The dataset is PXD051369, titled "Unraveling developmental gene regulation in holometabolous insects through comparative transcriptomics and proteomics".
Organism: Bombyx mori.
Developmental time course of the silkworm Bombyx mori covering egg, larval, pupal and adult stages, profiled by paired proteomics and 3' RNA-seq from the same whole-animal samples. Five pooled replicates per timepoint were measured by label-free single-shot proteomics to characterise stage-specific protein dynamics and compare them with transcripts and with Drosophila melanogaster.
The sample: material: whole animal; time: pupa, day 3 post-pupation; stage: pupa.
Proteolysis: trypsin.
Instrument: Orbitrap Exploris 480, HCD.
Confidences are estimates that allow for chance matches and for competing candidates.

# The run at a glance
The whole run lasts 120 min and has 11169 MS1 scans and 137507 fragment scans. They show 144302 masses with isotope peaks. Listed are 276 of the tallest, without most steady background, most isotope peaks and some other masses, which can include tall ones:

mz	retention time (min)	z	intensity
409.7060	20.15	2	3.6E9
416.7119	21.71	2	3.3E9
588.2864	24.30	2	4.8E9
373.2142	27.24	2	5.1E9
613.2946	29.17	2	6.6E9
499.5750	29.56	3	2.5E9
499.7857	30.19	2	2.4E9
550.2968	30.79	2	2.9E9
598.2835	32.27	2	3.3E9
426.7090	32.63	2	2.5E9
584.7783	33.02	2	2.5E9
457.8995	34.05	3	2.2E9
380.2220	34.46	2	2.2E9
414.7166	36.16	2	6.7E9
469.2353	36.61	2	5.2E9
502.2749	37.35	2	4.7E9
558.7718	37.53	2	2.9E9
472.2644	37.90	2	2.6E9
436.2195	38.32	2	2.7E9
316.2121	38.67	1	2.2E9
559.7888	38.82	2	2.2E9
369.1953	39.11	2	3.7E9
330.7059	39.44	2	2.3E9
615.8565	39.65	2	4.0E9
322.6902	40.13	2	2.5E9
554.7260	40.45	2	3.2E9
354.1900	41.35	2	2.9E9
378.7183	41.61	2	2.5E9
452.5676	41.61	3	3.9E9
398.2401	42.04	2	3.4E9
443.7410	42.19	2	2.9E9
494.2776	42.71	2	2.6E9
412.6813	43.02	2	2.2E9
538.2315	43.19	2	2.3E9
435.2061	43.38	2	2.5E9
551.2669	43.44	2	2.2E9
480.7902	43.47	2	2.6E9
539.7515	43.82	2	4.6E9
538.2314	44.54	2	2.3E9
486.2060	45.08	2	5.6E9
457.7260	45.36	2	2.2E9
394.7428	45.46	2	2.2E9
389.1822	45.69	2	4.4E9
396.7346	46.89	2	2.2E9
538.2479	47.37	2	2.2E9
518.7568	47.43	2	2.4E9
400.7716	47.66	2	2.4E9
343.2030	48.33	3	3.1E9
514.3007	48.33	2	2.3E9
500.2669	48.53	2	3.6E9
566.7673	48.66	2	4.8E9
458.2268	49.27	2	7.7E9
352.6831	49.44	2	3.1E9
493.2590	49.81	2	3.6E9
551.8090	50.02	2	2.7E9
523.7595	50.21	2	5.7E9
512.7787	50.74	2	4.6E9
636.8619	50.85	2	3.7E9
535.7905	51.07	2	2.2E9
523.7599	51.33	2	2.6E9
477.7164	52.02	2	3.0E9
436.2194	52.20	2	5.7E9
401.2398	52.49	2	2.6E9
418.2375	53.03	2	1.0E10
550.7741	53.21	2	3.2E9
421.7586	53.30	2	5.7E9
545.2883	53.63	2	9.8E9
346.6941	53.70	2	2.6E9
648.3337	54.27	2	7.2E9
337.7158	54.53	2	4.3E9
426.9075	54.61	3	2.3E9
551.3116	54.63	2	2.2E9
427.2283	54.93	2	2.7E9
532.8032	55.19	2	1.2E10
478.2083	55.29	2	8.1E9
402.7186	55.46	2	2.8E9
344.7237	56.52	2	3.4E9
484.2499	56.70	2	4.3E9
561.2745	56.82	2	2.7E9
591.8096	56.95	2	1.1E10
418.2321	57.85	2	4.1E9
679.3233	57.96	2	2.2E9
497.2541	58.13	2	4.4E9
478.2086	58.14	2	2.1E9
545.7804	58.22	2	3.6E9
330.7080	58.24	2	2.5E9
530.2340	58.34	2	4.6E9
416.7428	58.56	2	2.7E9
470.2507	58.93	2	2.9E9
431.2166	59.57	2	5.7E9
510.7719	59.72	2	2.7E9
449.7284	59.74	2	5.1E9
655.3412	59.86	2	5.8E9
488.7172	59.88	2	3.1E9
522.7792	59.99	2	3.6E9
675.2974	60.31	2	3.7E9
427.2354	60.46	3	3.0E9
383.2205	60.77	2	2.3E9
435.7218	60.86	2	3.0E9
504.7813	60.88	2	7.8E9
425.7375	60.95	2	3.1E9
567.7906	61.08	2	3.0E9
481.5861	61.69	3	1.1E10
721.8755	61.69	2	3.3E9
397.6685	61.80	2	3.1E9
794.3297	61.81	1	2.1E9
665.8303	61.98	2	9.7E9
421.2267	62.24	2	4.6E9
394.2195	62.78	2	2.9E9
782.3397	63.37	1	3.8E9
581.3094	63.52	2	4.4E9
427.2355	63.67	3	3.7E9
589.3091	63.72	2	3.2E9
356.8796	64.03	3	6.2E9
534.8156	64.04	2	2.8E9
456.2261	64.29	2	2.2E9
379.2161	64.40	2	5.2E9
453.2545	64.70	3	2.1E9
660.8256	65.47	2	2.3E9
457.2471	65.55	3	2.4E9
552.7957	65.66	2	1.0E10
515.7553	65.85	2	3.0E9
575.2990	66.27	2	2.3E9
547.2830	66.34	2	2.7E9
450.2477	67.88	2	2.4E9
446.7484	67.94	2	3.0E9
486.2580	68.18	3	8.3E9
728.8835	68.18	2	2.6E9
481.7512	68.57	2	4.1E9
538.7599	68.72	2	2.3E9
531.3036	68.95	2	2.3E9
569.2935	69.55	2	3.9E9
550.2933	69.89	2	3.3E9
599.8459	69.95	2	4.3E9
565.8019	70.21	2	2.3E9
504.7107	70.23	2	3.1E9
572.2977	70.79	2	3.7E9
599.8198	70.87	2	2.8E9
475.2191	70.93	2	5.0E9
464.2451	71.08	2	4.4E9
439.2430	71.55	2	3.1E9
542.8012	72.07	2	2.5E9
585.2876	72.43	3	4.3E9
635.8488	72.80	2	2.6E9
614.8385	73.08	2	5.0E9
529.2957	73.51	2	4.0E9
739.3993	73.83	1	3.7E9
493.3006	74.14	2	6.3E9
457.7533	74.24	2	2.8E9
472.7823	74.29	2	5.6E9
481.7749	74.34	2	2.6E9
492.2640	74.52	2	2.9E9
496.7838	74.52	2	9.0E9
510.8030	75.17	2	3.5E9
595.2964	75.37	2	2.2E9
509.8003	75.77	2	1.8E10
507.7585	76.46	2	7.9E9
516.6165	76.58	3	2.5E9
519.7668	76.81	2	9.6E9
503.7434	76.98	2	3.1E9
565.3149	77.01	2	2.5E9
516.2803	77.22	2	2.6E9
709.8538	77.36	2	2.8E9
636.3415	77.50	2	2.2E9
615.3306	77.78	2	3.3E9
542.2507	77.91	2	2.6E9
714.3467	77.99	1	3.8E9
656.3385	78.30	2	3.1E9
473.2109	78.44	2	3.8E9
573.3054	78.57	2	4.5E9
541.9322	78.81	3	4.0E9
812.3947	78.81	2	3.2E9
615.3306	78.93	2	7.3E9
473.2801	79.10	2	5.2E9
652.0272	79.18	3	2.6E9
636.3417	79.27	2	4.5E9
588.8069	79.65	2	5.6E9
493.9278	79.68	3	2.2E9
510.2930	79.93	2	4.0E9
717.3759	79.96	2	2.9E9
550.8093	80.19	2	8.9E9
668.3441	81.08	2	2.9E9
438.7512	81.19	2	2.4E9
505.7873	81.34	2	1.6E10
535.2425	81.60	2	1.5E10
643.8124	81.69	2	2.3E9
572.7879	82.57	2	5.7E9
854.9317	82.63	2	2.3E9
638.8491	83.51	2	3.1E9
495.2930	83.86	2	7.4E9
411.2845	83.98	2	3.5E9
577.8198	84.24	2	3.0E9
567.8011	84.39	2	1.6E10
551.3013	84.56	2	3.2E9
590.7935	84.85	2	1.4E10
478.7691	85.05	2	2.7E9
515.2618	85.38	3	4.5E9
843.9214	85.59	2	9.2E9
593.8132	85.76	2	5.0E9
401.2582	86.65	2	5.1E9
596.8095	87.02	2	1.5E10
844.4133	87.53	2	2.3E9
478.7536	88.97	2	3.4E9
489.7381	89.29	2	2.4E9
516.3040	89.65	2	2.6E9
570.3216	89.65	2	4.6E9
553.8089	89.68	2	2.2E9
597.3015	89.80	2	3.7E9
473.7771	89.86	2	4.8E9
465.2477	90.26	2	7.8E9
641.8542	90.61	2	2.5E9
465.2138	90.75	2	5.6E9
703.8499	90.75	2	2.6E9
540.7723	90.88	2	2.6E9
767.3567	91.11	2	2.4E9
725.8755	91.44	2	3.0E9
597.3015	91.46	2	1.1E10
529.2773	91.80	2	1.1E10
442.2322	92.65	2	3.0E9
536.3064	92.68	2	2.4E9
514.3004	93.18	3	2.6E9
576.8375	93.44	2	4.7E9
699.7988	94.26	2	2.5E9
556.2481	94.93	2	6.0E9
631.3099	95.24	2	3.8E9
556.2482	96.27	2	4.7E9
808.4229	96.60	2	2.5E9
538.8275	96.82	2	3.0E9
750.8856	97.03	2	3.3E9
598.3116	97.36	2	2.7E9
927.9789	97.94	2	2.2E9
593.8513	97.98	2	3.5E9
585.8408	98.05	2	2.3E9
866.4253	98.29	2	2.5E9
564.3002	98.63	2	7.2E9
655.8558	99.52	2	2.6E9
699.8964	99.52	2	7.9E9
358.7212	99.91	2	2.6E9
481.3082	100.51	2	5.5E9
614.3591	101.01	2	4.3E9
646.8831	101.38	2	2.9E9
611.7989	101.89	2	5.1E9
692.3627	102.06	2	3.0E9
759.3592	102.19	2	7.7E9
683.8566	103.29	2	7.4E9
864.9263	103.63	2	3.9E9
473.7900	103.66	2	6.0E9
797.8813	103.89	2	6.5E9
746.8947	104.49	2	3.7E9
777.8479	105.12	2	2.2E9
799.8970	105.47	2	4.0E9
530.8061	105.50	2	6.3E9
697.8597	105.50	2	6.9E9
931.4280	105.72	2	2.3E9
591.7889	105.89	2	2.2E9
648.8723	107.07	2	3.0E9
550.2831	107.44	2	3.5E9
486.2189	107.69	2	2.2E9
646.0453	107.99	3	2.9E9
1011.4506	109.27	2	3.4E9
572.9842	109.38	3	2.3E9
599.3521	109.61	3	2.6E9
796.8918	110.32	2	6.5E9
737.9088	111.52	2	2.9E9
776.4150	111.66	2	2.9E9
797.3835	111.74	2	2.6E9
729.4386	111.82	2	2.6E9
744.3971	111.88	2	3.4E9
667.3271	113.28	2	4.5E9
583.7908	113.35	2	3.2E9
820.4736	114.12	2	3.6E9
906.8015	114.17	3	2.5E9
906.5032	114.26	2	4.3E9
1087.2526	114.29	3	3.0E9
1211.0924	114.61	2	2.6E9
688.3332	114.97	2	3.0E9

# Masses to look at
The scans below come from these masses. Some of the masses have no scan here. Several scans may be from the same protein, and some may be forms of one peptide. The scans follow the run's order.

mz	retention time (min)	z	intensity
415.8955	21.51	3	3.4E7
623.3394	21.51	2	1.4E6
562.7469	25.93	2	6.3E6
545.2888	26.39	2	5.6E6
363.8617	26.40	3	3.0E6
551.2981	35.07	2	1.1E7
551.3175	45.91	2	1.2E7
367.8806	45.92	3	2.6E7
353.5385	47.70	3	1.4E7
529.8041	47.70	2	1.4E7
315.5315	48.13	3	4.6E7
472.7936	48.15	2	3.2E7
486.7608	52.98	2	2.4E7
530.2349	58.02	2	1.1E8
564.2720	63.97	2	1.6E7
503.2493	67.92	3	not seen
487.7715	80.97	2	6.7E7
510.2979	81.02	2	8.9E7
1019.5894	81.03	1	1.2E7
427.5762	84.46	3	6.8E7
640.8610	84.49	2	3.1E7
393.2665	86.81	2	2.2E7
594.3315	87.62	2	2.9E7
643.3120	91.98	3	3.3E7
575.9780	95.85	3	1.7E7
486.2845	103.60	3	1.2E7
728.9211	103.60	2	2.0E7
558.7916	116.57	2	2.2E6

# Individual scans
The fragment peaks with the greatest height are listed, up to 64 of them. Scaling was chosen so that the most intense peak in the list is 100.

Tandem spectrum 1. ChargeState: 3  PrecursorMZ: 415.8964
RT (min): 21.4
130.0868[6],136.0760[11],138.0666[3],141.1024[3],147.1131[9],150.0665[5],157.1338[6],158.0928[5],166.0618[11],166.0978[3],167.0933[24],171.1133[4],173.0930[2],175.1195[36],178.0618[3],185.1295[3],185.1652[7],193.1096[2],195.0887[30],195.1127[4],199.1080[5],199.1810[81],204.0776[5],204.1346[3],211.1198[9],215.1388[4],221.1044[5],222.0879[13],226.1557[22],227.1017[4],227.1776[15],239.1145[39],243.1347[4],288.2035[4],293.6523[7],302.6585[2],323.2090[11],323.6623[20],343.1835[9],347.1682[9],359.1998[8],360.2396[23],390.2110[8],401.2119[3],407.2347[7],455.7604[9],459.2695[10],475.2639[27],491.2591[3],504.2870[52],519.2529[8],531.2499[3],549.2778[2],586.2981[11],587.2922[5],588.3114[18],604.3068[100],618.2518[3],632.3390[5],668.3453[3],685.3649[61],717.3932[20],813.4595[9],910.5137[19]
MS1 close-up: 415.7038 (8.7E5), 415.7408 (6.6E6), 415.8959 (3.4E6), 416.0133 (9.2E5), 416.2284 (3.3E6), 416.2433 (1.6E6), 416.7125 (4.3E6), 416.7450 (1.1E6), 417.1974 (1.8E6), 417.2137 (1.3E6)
Fragment assignments: y1 +R (175.12); y4 +VGQ (459.27); y5 +E (588.31); y6 +P (685.36); y6(2+) (343.18); y7 +K (813.46); y7(2+) (407.23); y8 +P (910.51); y8(2+) (455.76); y9(2+) +P (504.29); b2 +TH (239.11); y1-17 (158.09); b2-18 (221.10); a2 (211.12); PPK internal (323.21)
Sequences that fit:
* THPPKPEVGQR | 0.99
Source protein: Putative cuticle protein (BmorCPR3, C0H6J4)

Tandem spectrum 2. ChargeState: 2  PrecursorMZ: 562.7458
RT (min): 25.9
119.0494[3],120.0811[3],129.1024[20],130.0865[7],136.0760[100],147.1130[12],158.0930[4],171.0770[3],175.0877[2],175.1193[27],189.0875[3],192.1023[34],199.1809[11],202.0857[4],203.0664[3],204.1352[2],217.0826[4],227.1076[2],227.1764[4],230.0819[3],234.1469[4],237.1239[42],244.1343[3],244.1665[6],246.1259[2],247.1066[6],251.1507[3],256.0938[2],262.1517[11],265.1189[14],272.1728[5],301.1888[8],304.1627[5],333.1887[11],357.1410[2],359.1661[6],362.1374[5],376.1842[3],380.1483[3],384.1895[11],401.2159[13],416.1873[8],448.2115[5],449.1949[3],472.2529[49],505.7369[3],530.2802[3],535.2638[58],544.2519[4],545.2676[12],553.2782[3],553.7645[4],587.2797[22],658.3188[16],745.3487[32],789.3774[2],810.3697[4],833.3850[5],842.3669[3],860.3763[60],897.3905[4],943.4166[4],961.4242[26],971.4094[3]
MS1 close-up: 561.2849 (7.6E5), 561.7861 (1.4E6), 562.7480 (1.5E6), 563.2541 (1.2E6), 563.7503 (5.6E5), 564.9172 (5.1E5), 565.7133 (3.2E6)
Fragment assignments: y1 +R (175.12); y2 +E (304.16); y3 +P (401.22); y4 +A (472.25); y5 +D (587.28); y6 +A (658.32); y7 +S (745.35); y8 +D (860.38); y9 +T (961.42); b2 +YT (265.12); b3 +D (380.15); y1-17 (158.09); y3-17 (384.19); y8-18 (842.37); y9-18 (943.42); b2-18 (247.11); b3-18 (362.14); a2 (237.12); TD-28 internal (189.09); DS internal (203.07); TD internal (217.08); Y immonium (136.08)
Sequences that fit:
* YTDSADAPER | 0.99
Source protein: leucine--tRNA ligase (A0A8R2M102)

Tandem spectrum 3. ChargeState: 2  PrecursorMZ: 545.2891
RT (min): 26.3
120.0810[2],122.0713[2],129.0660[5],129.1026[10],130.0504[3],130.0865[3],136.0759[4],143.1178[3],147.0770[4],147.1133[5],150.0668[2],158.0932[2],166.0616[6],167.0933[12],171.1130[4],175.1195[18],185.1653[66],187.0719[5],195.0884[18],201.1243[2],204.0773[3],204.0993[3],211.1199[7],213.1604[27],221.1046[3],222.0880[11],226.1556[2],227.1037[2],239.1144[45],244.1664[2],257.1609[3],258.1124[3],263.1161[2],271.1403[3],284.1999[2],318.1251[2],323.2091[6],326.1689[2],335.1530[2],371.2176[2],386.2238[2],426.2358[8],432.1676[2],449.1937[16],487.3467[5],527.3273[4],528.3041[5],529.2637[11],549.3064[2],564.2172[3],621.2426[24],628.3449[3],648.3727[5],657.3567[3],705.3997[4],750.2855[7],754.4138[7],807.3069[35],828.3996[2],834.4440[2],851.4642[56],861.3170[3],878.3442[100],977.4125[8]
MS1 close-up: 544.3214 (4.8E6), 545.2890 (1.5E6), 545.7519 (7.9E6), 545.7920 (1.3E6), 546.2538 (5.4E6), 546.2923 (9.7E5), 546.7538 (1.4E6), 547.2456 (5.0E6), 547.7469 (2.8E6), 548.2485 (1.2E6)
Against scan 1, this peptide measures about 156.10 Da lighter. Recurring here: that scan's b2. Moved by the same mass, divided by the ion's charge: scan 1's y6 to 529.26 (y5 here), y7 to 657.36 (y6 here), y8 to 754.41 (y7 here), y9(2+) to 426.24 (y8(2+) here).
Fragment assignments: y1 +Q (147.08); y2 +G (204.10); y5 +PEV (529.26); y6 +K (657.36); y7 +P (754.41); y8 +P (851.46); y8(2+) (426.24); b2 +TH (239.11); y1-18 (129.07); y1-17 (130.05); y2-17 (187.07); y8-17 (834.44); b2-18 (221.10); a2 (211.12); PPK internal (323.21); PPKPE internal (549.31); PPKPEV internal (648.37)
Sequences that fit:
* THPPKPEVGQ | 0.99
Source protein: Putative cuticle protein (BmorCPR3, C0H6J4)

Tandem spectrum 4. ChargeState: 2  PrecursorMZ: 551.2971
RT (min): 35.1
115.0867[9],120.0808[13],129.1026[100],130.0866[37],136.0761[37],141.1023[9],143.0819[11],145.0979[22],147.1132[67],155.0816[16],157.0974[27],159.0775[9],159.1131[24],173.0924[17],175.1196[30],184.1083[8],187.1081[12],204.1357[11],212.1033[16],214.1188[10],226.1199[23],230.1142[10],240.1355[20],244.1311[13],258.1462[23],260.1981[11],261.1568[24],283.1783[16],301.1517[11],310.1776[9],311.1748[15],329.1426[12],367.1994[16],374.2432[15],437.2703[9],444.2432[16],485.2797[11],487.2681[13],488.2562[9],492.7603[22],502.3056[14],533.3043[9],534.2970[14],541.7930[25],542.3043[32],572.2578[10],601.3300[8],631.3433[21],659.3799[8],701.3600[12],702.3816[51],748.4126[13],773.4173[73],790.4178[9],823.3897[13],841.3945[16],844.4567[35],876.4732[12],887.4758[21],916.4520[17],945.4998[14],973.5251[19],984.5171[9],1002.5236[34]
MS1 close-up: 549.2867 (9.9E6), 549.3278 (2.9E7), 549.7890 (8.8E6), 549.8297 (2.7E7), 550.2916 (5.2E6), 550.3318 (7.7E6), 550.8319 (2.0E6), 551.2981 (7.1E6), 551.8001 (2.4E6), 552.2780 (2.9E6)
Fragment assignments: y1 +K (147.11); y2 +N (261.16); y3 +L (374.24); y4 +Q (502.31); y5 +E (631.34); y6 +A (702.38); y7 +A (773.42); y8 +A (844.46); y9 +T (945.50); y10 +G (1002.52); b2 +VG (157.10); b3 +T (258.15); y1-17 (130.09); y2-17 (244.13); y10-18 (984.52); y10-18(2+) (492.76); b3-18 (240.14); b4-18 (311.17); a2 (129.10); AA-28 internal (115.09); AA internal (143.08); TA-28 internal (145.10); TA-18 internal (155.08); GT internal (159.08); TA internal (173.09); GTA-18 internal (212.10); AAA internal (214.12); GTA internal (230.11); GTAA internal (301.15)
Sequences that fit:
* VGTAAAEQLNK | 0.99
Source protein: Lipase domain-containing protein (A0A8R1WJ21)

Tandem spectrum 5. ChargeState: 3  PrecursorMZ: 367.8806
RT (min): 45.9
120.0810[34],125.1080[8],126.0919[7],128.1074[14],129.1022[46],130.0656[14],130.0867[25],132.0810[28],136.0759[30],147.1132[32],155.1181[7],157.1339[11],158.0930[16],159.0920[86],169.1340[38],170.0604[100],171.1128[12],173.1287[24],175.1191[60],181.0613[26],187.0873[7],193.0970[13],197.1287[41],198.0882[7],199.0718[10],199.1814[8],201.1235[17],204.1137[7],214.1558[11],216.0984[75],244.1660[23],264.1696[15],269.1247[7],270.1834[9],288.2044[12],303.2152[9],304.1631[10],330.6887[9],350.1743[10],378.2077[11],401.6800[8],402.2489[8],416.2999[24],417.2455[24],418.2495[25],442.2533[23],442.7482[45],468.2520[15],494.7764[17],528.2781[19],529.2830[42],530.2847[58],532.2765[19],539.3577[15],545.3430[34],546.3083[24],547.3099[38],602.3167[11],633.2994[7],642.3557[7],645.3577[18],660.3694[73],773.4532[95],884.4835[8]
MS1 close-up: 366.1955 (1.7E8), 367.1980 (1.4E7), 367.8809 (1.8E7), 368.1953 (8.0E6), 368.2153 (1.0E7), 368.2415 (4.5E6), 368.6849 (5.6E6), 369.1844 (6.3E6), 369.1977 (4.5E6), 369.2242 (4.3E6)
Fragment assignments: y1 +K (147.11); y2 +R (303.22); y3 +L (416.30); y4 +E (545.34); y5 +D (660.37); y5(2+) (330.69); y6 +L (773.45); y8(2+) +SQ (494.78); b2 +LS (201.12); y1-18 (129.10); y1-17 (130.09); y4-18(2+) (264.17); y5-18 (642.36); y7-17 (884.48); y7-18(2+) (442.25); y7-17(2+) (442.75); a2 (173.13)
Sequences that fit:
* LSQLDELRK | 0.99
Source protein: leucine--tRNA ligase (A0A8R2M102)

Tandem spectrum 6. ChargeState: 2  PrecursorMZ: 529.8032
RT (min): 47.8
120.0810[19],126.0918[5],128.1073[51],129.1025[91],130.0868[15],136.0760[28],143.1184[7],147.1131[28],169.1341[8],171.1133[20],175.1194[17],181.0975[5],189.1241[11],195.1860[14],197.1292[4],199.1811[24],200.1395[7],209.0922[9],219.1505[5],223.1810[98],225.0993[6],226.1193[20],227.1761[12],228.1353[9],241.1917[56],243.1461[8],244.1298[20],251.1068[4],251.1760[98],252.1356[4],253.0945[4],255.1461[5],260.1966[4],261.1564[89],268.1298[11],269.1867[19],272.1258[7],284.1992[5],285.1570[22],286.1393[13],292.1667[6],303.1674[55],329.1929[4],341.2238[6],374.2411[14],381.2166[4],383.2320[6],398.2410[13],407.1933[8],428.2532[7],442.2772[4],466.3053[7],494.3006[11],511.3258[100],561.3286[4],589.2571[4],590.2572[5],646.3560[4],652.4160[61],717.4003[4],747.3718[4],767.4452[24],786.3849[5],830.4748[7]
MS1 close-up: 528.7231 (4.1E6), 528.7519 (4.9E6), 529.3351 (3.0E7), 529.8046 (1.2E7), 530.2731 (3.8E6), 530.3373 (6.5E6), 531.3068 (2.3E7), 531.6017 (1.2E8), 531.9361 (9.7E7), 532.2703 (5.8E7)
Fragment assignments: y1 +R (175.12); y3 +GP (329.19); y4 +L (442.28); y6 +PI (652.42); y7 +D (767.45); b2 +YK (292.17); b3 +D (407.19); y2-17 (255.15); Y immonium (136.08)
Sequences that fit:
* YKDPILGPR | 0.90
Source protein: leucine--tRNA ligase (A0A8R2M102)

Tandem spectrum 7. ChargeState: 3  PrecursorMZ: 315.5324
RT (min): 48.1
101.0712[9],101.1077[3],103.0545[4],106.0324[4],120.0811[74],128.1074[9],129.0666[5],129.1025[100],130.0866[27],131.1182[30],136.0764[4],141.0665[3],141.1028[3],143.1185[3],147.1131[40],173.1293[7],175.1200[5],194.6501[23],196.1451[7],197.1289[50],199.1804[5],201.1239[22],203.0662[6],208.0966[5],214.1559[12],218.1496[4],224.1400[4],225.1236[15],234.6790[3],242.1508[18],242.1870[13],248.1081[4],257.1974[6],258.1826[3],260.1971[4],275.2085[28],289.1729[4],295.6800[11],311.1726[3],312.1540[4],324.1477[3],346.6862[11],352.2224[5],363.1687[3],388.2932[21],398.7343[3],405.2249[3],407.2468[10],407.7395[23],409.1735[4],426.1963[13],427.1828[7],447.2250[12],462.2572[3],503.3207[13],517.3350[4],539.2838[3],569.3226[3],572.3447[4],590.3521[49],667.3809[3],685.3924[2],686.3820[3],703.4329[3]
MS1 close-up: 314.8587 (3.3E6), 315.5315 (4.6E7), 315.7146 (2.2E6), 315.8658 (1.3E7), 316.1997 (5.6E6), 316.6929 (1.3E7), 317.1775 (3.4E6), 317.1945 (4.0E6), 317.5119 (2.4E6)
Fragment assignments: y1 +K (147.11); y2 +K (275.21); y3 +L (388.29); y3(2+) (194.65); y4 +D (503.32); y5 +S (590.35); y5(2+) (295.68); y6 +L (703.43); y6(2+) (352.22); b2 +LQ (242.15); y1-18 (129.10); y1-17 (130.09); y2-18 (257.20); y2-17 (258.18); y5-18 (572.34); y7-18(2+) (407.25); y7-17(2+) (407.74); b2-18 (224.14); b2-17 (225.12); b5-18 (539.28); a2 (214.16); Q immonium (101.07); K immonium (101.11)
Sequences that fit:
* LQLSDLKK | 0.99
Source protein: Vitellogenin domain-containing protein (A0A8R2AMY0)

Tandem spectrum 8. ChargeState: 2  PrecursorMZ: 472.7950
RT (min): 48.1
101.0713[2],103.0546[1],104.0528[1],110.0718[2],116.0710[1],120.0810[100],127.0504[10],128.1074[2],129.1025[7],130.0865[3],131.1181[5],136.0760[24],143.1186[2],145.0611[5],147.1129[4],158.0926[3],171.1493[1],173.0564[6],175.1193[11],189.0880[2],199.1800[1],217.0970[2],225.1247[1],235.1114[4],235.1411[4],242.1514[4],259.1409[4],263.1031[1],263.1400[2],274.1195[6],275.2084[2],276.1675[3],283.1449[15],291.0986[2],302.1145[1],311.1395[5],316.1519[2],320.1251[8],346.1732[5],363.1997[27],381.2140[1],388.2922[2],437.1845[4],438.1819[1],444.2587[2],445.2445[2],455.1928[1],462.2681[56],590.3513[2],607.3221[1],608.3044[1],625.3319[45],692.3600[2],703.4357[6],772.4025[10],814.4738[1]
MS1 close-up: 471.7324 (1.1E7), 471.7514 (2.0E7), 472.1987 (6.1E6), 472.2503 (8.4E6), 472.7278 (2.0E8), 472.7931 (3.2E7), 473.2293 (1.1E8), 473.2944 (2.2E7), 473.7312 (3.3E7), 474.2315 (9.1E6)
Same neutral mass as scan 7, in a different charge state and at about the same time. Recurring here: scan 7's b2, y1, y2, y3, y5 and y6.
Fragment assignments: y1 +K (147.11); y2 +K (275.21); y3 +L (388.29); y5 +SD (590.35); y6 +L (703.44); b2 +LQ (242.15); y1-18 (129.10); y1-17 (130.09); y7-17 (814.47); b2-17 (225.12); Q immonium (101.07)
Sequences that fit:
* LQLSDLKK | 0.90
Source protein: Vitellogenin domain-containing protein (A0A8R2AMY0)

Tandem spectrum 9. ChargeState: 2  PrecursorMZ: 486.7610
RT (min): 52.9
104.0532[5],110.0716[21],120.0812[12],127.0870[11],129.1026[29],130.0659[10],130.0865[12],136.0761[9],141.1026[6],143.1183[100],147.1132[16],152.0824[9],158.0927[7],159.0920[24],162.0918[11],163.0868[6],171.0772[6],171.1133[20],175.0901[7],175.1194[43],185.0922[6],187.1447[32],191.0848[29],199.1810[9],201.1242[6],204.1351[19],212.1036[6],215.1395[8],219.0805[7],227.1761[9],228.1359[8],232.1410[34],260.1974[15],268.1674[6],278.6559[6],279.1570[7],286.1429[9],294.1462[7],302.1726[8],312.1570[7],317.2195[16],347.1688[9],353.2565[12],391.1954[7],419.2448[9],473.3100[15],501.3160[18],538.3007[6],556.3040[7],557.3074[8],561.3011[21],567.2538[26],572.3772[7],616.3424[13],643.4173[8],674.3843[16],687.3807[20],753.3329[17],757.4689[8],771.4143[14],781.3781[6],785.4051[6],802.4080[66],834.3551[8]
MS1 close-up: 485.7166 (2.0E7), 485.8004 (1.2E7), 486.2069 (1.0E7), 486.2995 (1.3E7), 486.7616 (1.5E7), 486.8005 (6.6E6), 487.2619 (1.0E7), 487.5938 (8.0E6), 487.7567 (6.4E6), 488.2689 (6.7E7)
Fragment assignments: y1 +R (175.12); y4 +NIV (501.32); y5 +D (616.34); y6 +A (687.38); y7 +D (802.41); b2 +GI (171.11); b3 +D (286.14); y1-17 (158.09); b8-17 (781.38); a2 (143.12)
Sequences that fit:
* GIDADNIVR | 0.99
Source protein: Vitellogenin domain-containing protein (A0A8R2AMY0)

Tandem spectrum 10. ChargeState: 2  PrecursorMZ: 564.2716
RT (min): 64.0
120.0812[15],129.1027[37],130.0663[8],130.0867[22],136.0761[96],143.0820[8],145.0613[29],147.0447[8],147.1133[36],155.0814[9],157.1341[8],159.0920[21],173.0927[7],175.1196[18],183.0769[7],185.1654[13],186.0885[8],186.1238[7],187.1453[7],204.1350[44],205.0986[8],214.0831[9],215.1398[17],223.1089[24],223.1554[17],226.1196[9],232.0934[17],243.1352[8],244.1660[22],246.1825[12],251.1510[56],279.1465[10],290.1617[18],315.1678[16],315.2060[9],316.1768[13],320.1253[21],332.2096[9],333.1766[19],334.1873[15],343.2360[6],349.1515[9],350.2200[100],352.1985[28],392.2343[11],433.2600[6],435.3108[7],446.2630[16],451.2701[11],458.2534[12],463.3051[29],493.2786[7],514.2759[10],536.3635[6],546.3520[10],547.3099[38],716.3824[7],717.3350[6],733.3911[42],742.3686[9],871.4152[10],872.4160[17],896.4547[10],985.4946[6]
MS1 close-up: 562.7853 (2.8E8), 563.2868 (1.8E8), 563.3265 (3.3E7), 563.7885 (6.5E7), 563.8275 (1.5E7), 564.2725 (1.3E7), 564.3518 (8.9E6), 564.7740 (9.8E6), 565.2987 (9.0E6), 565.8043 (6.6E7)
Fragment assignments: y1 +K (147.11); y2 +G (204.14); y3 +E (333.18); y4 +L (446.26); y5 +T (547.31); y6 +W (733.39); y7 +Y (896.45); b2 +SG (145.06); b3 +S (232.09); y1-18 (129.10); y1-17 (130.09); y2-18 (186.12); y3-18 (315.17); b3-18 (214.08); Y immonium (136.08); W immonium (159.09)
Sequences that fit:
* SGSYWTLEGK | 0.99
Source protein: Vitellogenin domain-containing protein (A0A8R2AMY0)

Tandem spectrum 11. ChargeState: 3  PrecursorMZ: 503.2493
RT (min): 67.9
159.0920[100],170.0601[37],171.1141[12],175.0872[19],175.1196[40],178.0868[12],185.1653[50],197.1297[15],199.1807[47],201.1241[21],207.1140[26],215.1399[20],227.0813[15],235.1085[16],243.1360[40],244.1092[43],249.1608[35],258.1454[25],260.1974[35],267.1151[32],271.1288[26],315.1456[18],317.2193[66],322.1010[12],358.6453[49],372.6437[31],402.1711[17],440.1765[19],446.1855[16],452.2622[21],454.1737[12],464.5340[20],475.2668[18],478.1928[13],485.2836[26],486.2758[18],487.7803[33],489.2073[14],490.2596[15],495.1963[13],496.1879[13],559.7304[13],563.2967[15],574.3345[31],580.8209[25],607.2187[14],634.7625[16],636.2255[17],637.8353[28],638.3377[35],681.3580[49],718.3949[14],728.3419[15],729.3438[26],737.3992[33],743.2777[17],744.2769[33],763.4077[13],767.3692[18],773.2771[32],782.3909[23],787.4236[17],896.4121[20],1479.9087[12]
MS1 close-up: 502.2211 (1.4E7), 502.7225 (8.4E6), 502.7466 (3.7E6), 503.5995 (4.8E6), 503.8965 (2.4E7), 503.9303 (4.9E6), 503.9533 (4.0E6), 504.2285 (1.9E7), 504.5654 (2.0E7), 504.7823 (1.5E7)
Fragment assignments: nothing assigned
Sequences that fit: no peptide assigned

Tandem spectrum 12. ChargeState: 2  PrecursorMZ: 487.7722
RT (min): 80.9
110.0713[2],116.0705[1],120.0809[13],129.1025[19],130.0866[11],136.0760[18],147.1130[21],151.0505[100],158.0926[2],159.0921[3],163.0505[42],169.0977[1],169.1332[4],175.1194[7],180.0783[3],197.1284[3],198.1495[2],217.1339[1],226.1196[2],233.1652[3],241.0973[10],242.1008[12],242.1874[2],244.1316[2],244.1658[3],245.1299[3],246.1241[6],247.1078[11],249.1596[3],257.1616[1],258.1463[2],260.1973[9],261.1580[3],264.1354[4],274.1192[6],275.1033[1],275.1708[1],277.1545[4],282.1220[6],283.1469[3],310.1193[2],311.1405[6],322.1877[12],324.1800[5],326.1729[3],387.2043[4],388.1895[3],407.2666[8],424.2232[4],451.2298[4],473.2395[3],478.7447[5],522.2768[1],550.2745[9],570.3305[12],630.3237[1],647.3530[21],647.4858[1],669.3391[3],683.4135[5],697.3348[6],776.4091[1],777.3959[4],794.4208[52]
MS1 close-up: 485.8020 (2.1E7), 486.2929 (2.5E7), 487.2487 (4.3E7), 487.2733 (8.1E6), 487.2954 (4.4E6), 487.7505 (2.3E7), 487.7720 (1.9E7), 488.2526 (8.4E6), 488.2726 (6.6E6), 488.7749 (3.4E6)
Fragment assignments: y1 +K (147.11); y2 +I (260.20); y3 +F (407.27); y4 +Y (570.33); y5 +I (683.41); y1-18 (129.10); y1-17 (130.09); y2-18 (242.19); y4-17(2+) (277.15); b2-18 (274.12); b2-17 (275.10); b3-18 (387.20); b3-17 (388.19); b5-18 (697.33); a2 (264.14); IYF internal (424.22); F immonium (120.08); Y immonium (136.08)
Sequences that fit:
* QYIYFIK | 0.99
Source protein: Vitellogenin domain-containing protein (A0A8R2AMY0)

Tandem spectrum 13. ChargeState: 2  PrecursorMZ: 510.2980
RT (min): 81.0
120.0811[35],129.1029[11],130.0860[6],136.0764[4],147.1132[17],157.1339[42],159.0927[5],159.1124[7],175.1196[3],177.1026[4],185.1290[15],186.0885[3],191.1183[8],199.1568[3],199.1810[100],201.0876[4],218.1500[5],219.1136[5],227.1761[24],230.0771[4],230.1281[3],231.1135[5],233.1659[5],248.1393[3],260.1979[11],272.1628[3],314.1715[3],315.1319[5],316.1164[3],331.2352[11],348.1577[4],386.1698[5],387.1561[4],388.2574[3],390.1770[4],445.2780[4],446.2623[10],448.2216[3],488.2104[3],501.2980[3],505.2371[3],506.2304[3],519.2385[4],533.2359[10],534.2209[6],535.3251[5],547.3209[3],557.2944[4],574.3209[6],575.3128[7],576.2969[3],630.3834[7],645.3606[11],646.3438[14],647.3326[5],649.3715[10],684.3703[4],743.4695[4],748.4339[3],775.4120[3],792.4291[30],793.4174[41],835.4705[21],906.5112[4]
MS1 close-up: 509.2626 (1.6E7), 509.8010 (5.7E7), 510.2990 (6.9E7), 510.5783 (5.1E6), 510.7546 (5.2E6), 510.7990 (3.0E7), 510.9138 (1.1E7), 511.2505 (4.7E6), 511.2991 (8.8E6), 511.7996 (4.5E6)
Fragment assignments: y1 +K (147.11); y2 +L (260.20); y3 +Q (388.26); y4 +F (535.33); y5 +N (649.37); y6 +V (748.43); y7 +S (835.47); b2 +AL (185.13); b3 +S (272.16); y1-18 (129.10); y1-17 (130.09); a2 (157.13); parent-18(2+) (501.30); NFQ internal (390.18); SVNF internal (448.22); F immonium (120.08)
Sequences that fit:
* ALSVNFQLK | 0.99
Source protein: Vitellogenin domain-containing protein (A0A8R2AMY0)
Probable co-eluting peptide: LIFAENAIK (2+, m/z 509.80): b2 (227.18); y3 (331.24); y4 (445.28); y5 (574.32); y6 (645.36); y7 (792.43)

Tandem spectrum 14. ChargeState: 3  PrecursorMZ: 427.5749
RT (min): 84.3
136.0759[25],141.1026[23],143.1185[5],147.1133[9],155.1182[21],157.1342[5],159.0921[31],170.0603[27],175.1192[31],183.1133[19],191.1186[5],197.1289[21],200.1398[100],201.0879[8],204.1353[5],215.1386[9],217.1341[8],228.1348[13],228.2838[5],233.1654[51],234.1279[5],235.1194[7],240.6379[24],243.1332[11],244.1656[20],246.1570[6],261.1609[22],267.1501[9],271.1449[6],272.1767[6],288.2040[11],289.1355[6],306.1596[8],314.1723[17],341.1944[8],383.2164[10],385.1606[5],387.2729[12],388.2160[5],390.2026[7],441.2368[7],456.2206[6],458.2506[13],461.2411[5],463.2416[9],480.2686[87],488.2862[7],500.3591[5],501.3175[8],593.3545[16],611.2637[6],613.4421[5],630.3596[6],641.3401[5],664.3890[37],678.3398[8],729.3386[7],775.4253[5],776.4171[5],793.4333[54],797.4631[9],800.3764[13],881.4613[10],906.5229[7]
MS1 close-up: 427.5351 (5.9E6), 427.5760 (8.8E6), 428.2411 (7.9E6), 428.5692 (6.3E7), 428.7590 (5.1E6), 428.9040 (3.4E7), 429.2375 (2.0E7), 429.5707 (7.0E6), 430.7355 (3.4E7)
Fragment assignments: y1 +R (175.12); y2 +A (246.16); y3 +H (383.22); y4 +P (480.27); y4(2+) (240.64); y5 +L (593.35); y6 +A (664.39); y7 +E (793.43); y8 +L (906.52); b2 +NI (228.13); b4 +FL (488.29); y4-17 (463.24); y7-18 (775.43); y7-18(2+) (388.22); a2 (200.14); EA internal (201.09); LE-28 internal (215.14); IF-28 internal (233.17); PH internal (235.12); LE internal (243.13); IF internal (261.16); LEA internal (314.17); FLE internal (390.20); FLEA internal (461.24)
Sequences that fit:
* NIFLEALPHAR | 0.99
Source protein: Vitellogenin domain-containing protein (A0A8R2AMY0)

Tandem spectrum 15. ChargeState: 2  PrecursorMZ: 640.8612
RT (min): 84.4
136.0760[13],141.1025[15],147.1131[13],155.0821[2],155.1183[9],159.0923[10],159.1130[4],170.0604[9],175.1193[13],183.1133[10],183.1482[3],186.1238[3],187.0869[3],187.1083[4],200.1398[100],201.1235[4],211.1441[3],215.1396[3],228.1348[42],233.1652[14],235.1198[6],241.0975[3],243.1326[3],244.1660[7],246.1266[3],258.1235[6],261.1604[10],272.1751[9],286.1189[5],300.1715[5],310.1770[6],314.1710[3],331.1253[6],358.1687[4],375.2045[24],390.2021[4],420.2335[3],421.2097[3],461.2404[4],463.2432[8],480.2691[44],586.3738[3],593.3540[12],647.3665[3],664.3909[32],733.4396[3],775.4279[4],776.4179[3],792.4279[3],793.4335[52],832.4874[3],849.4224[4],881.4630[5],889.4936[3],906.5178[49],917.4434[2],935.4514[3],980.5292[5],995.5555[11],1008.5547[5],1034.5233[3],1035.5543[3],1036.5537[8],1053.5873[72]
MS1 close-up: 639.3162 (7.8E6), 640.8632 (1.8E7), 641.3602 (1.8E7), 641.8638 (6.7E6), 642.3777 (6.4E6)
The same neutral mass as scan 14, at another charge and at about the same time. Shared peaks include scan 14's b2, y1, y4, y5, y6, y7 and y8.
Fragment assignments: y1 +R (175.12); y4 +PHA (480.27); y5 +L (593.35); y6 +A (664.39); y7 +E (793.43); y8 +L (906.52); y9 +F (1053.59); b2 +NI (228.13); b3 +F (375.20); y4-17 (463.24); y6-17 (647.37); y7-18 (775.43); y8-17 (889.49); y9-17 (1036.55); a2 (200.14); LP-28 internal (183.15); LP internal (211.14); LE-28 internal (215.14); IF-28 internal (233.17); PH internal (235.12); LE internal (243.13); IF internal (261.16); LEA internal (314.17); FLE internal (390.20); FLEA internal (461.24)
Sequences that fit:
* NIFLEALPHAR | 0.99
Source protein: Vitellogenin domain-containing protein (A0A8R2AMY0)

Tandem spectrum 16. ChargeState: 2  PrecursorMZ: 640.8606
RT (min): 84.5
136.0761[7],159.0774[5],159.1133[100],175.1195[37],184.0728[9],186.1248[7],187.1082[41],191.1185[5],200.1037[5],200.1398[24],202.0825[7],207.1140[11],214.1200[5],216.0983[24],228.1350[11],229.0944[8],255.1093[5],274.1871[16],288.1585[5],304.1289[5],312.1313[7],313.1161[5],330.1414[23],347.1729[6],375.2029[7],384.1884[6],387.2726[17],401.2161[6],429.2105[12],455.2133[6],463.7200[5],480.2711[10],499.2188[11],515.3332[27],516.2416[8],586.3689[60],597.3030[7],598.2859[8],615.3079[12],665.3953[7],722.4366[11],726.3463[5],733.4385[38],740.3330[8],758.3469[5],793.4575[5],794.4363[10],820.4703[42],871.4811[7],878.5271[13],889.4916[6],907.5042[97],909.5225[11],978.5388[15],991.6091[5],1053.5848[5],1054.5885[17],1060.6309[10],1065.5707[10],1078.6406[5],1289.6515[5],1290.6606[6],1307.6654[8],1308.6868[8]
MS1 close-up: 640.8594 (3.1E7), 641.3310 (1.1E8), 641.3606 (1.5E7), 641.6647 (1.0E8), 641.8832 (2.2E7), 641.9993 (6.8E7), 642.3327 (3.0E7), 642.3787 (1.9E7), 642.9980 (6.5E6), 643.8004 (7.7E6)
The same precursor as scan 15 and at about the same time. Shared peaks include scan 15's b2, b3, y1, y4 and y9.
Fragment assignments: y1 +R (175.12); y4 +PHA (480.27); y9 (1053.58); b2 +NI (228.14); b3 +F (375.20); y8-17 (889.49); a2 (200.14)
Sequences that fit:
* NIFLEALPHAR | 0.55
* DFFRISQLVR | 0.05
The fragments do not clearly separate these candidates.
Source protein: Vitellogenin domain-containing protein (A0A8R2AMY0), if the peptide is right

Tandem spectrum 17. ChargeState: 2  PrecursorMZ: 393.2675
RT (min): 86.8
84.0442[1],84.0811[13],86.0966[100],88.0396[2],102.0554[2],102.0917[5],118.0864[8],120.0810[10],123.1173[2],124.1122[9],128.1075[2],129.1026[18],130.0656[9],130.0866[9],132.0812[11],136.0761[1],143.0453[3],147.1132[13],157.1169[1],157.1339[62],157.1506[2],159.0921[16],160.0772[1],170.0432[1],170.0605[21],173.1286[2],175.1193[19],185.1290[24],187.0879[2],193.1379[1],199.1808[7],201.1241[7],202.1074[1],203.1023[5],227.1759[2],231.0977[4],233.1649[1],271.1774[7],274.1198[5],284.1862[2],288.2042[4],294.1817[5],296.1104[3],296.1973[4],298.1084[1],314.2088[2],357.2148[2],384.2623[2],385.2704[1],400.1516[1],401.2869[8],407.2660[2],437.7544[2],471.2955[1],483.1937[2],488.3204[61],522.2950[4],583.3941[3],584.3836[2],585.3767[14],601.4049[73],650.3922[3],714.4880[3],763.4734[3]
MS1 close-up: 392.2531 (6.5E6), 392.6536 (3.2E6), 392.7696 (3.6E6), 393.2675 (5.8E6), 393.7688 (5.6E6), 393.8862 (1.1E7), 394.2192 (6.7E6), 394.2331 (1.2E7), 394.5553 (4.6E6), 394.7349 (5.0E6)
Fragment assignments: y1 +R (175.12); y2 +I (288.20); y3 +L (401.29); y4 +S (488.32); y5 +L (601.40); y6 +L (714.49); b2 +AL (185.13); y2-17 (271.18); y4-17 (471.30); y5-18 (583.39); y5-17 (584.38); a2 (157.13); parent-18(2+) (384.26); LS-28 internal (173.13); LL-28 internal (199.18); LS internal (201.12); LL internal (227.18); LLS-18 internal (296.20); LLS internal (314.21); L/I immonium (86.10)
Sequences that fit:
* ALLSLIR | 0.65
* ALISLLR | 0.30
The sequence fits with Ile and with Leu.
Source protein: Vitellogenin domain-containing protein (A0A8R2AMY0)
Probable co-eluting peptide: WTELKDLFK (3+, m/z 393.89): y1 (147.11); y2 (294.18); y3 (407.27); y4 (522.30); y5 (650.39); y6 (763.47)

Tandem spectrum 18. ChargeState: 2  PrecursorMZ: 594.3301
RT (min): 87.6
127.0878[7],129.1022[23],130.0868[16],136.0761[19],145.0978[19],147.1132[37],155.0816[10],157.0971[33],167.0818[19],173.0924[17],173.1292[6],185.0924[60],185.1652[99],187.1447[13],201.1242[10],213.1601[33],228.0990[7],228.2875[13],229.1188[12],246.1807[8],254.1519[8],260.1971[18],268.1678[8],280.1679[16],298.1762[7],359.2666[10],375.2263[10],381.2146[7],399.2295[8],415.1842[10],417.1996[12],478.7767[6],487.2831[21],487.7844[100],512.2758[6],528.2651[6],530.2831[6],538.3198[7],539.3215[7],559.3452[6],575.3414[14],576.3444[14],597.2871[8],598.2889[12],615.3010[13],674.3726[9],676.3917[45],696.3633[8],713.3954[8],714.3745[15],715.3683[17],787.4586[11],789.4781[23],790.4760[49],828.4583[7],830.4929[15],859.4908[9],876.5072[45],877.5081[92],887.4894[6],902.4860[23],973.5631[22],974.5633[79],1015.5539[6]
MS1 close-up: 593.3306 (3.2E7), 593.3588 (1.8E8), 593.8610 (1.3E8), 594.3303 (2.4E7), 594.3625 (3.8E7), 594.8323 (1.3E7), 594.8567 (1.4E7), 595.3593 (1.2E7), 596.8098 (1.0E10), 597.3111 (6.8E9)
Fragment assignments: y1 +K (147.11); y2 +V (246.18); y3 +E (375.23); y5 +AI (559.35); y6 +D (674.37); y7 +L (787.46); y8 +D (902.49); b2 +AT (173.09); y1-18 (129.10); y1-17 (130.09); b2-18 (155.08); b3-18 (268.17); a2 (145.10)
Sequences that fit:
* ATLDLDAIEVK | 0.90
Source protein: leucine--tRNA ligase (A0A8R2M102)
Probable co-eluting peptide: VLPSITSEVLK (2+, m/z 593.36): b2 (213.16); y2 (260.20); y3 (359.27); y5 (575.34); y6 (676.39); y7 (789.48); y8 (876.51); y9 (973.56)

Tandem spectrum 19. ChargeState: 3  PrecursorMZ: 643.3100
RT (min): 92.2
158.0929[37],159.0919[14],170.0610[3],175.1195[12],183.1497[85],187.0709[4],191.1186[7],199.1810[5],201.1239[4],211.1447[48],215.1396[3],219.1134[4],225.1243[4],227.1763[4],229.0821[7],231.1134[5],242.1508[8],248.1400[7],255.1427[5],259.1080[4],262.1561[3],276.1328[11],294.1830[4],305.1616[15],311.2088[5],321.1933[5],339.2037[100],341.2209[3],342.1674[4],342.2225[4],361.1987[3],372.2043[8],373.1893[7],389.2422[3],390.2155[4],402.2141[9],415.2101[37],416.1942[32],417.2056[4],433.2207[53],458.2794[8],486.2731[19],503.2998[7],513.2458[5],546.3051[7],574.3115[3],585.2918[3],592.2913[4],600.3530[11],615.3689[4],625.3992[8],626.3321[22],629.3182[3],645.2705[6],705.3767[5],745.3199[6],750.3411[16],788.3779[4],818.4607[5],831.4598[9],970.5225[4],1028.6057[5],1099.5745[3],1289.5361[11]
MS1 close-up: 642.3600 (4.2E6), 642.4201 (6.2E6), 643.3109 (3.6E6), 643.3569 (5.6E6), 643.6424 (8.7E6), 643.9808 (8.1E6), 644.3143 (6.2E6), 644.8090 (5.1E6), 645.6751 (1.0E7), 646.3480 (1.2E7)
Fragment assignments: y1 +R (175.12); y2 +W (361.20); y4 +SH (585.29); y5 +C[+57.0215] (745.32); y10 (1289.54); y10(2+) (645.27); y12(2+) +PL (750.34); b2 +FA (219.11); y1-17 (158.09); a2 (191.12); W immonium (159.09)
Sequences that fit:
* FAPIPLSDDNLC[+57.0215]SHWR | 0.90
Source protein: Lipase domain-containing protein (A0A8R1WJ21)

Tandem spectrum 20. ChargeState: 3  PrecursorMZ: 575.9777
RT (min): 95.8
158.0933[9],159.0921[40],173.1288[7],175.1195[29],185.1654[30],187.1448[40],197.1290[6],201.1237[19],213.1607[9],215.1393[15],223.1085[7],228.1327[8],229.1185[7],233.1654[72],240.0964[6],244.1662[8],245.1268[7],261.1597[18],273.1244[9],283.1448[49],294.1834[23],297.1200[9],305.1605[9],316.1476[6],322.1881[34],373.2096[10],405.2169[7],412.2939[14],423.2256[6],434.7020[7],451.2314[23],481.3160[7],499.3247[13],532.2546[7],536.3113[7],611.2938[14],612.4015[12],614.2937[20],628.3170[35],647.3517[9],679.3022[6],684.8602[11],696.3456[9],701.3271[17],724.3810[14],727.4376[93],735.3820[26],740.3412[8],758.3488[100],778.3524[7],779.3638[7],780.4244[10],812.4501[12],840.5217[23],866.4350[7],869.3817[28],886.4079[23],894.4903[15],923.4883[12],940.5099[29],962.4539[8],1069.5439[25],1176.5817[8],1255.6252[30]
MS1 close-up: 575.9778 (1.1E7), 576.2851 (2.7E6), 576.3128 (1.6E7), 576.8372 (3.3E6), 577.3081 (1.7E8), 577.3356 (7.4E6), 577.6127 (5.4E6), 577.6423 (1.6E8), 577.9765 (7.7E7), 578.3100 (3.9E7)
Fragment assignments: y1 +R (175.12); y2 +F (322.19); y3 +E (451.23); y4 +Y (614.29); y5 +S (701.33); y6 +G (758.35); y7 +Q (886.41); b4 (412.29); b5 +S (499.32); b7 +LD (727.44); b8 +L (840.52); y1-17 (158.09); y2-17 (305.16); y6-18 (740.34); y7-17 (869.38); y7-18(2+) (434.70); b5-18 (481.32)
Sequences that fit:
* KGLLSLDLQGSYEFR | 0.99
Source protein: Vitellogenin domain-containing protein (A0A8R2AMY0)

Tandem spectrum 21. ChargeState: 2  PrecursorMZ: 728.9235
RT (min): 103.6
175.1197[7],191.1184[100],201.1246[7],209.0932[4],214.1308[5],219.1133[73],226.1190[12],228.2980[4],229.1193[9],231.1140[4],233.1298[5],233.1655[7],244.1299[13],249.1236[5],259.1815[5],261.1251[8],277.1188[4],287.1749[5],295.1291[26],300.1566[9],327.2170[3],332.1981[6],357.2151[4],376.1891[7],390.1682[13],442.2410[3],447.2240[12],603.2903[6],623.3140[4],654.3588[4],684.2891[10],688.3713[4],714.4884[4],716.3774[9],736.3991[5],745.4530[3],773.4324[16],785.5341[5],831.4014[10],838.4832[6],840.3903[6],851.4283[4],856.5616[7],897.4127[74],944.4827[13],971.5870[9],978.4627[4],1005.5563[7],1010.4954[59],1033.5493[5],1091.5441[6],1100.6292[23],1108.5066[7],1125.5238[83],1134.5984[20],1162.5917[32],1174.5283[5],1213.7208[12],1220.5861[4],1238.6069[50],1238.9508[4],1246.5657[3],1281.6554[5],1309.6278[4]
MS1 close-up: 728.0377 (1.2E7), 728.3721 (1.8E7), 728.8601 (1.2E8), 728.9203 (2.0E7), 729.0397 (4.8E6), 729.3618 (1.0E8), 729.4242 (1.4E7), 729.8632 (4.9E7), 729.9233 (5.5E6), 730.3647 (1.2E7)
Fragment assignments: y1 +R (175.12); y6 (714.49); y7 +A (785.53); y8 +A (856.56); y9 +D (971.59); y10 +E (1100.63); y11 +I (1213.72); b2 +DK (244.13); b3 +I (357.22); b2-18 (226.12)
Sequences that fit:
* DKIEDAALLSLIR | 0.90
Source protein: Vitellogenin domain-containing protein (A0A8R2AMY0)
Probable co-eluting peptide: SRDPVVLAVAC[+57.0215]YDIGEYVR (3+, m/z 728.04): y5 (623.31); b6 (654.36); y6 (736.40); b8 (838.48); y7 (851.43); y9 (1174.53)

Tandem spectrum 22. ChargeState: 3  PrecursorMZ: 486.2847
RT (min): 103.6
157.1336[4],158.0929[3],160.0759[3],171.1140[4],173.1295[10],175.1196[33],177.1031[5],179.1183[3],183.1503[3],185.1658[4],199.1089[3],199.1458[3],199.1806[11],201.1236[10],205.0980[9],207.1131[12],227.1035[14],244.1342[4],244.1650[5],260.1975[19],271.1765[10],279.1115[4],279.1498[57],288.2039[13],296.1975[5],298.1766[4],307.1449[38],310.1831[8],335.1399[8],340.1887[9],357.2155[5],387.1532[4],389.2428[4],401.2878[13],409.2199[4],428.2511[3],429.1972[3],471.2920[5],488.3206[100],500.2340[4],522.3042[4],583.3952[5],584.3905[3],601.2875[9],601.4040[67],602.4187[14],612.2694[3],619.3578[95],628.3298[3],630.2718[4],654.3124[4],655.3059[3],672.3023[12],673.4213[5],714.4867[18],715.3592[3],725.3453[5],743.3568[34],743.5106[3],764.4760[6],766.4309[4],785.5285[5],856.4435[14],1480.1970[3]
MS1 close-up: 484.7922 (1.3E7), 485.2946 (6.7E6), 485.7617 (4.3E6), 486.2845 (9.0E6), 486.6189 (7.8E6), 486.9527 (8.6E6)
Same neutral mass as scan 21, at another charge and at about the same time. Recurring here: scan 21's b3, y1, y6 and y7.
Fragment assignments: y1 +R (175.12); y2 +I (288.20); y3 +L (401.29); y4 +S (488.32); y5 +L (601.40); y6 +L (714.49); y7 +A (785.53); b3 +DKI (357.22); b5 +ED (601.29); b7 +AA (743.36); b8 +L (856.44); y1-17 (158.09); y2-17 (271.18); y4-17 (471.29); y5-18 (583.40); b2-17 (227.10); b3-17 (340.19); b6-18 (654.31); b7-18 (725.35); a7 (715.36); LS-28 internal (173.13); LS internal (201.12); EDAA internal (387.15); IEDA internal (429.20)
Sequences that fit:
* DKIEDAALLSLIR | 0.99
Source protein: Vitellogenin domain-containing protein (A0A8R2AMY0)

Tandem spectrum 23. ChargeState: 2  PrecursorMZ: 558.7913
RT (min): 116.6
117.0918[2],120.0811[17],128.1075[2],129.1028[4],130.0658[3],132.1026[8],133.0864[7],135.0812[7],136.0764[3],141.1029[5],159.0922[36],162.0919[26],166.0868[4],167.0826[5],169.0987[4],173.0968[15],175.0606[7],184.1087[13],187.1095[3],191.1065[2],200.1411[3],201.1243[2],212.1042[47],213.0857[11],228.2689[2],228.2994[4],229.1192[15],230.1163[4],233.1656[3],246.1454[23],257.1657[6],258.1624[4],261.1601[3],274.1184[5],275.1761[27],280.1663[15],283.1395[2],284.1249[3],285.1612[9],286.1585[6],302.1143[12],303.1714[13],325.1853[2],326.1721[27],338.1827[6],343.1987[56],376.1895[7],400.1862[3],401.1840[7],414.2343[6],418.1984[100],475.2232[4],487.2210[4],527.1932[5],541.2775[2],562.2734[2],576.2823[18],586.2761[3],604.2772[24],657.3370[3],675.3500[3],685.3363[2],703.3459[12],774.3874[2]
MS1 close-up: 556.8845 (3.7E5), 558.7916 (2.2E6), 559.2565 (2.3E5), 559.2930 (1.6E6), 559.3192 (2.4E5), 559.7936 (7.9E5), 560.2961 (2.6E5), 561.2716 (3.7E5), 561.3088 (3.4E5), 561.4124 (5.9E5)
Fragment assignments: nothing assigned
Sequences that fit: not identified

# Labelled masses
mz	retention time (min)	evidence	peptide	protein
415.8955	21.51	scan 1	THPPKPEVGQR	BmorCPR3
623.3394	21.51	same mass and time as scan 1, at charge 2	THPPKPEVGQR	BmorCPR3
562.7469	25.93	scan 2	YTDSADAPER	leucine--tRNA ligase (A0A8R2M102)
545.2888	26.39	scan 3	THPPKPEVGQ	BmorCPR3
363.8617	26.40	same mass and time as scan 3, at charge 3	THPPKPEVGQ	BmorCPR3
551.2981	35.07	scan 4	VGTAAAEQLNK	Lipase domain-containing protein (A0A8R1WJ21)
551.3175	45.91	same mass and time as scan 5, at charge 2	LSQLDELRK	leucine--tRNA ligase (A0A8R2M102)
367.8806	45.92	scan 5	LSQLDELRK	leucine--tRNA ligase (A0A8R2M102)
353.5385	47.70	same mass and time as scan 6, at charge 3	YKDPILGPR	leucine--tRNA ligase (A0A8R2M102)
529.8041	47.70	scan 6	YKDPILGPR	leucine--tRNA ligase (A0A8R2M102)
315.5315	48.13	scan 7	LQLSDLKK	Vitellogenin domain-containing protein (A0A8R2AMY0)
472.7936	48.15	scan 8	LQLSDLKK	Vitellogenin domain-containing protein (A0A8R2AMY0)
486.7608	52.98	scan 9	GIDADNIVR	Vitellogenin domain-containing protein (A0A8R2AMY0)
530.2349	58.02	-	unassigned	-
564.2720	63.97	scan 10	SGSYWTLEGK	Vitellogenin domain-containing protein (A0A8R2AMY0)
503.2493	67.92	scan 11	unassigned	-
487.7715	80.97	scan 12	QYIYFIK	Vitellogenin domain-containing protein (A0A8R2AMY0)
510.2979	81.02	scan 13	ALSVNFQLK	Vitellogenin domain-containing protein (A0A8R2AMY0)
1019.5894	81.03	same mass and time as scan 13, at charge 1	ALSVNFQLK	Vitellogenin domain-containing protein (A0A8R2AMY0)
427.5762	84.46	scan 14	NIFLEALPHAR	Vitellogenin domain-containing protein (A0A8R2AMY0)
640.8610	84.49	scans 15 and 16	NIFLEALPHAR	Vitellogenin domain-containing protein (A0A8R2AMY0)
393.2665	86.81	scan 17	ALLSLIR (I or L uncertain)	Vitellogenin domain-containing protein (A0A8R2AMY0)
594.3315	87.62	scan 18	ATLDLDAIEVK	leucine--tRNA ligase (A0A8R2M102)
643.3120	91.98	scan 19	FAPIPLSDDNLC[+57.0215]SHWR	Lipase domain-containing protein (A0A8R1WJ21)
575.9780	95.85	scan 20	KGLLSLDLQGSYEFR	Vitellogenin domain-containing protein (A0A8R2AMY0)
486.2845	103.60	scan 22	DKIEDAALLSLIR	Vitellogenin domain-containing protein (A0A8R2AMY0)
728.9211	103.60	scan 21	DKIEDAALLSLIR	Vitellogenin domain-containing protein (A0A8R2AMY0)
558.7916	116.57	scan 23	unassigned	-

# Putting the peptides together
- Scans 1 and 3: 2 peptides of Putative cuticle protein (BmorCPR3, C0H6J4). These scans cover residues 126-136 of its 137 residues.
- Scans 2, 5, 6 and 18: 4 peptides of leucine--tRNA ligase (A0A8R2M102). These scans cover residues 971-979, 1024-1044 and 1115-1123 of its 1174 residues.
- Scans 4 and 19: 2 peptides of Lipase domain-containing protein (A0A8R1WJ21). These scans cover residues 121-131 and 236-251 of its 331 residues.
- Scans 7, 8, 9, 10, 12, 13, 14, 15, 17, 20, 21 and 22: 9 peptides of Vitellogenin domain-containing protein (A0A8R2AMY0). These scans cover residues 30-36, 49-58, 72-79, 126-134, 208-222, 293-301, 346-356 and 373-385 of its 1326 residues. Scan 16 may belong here too.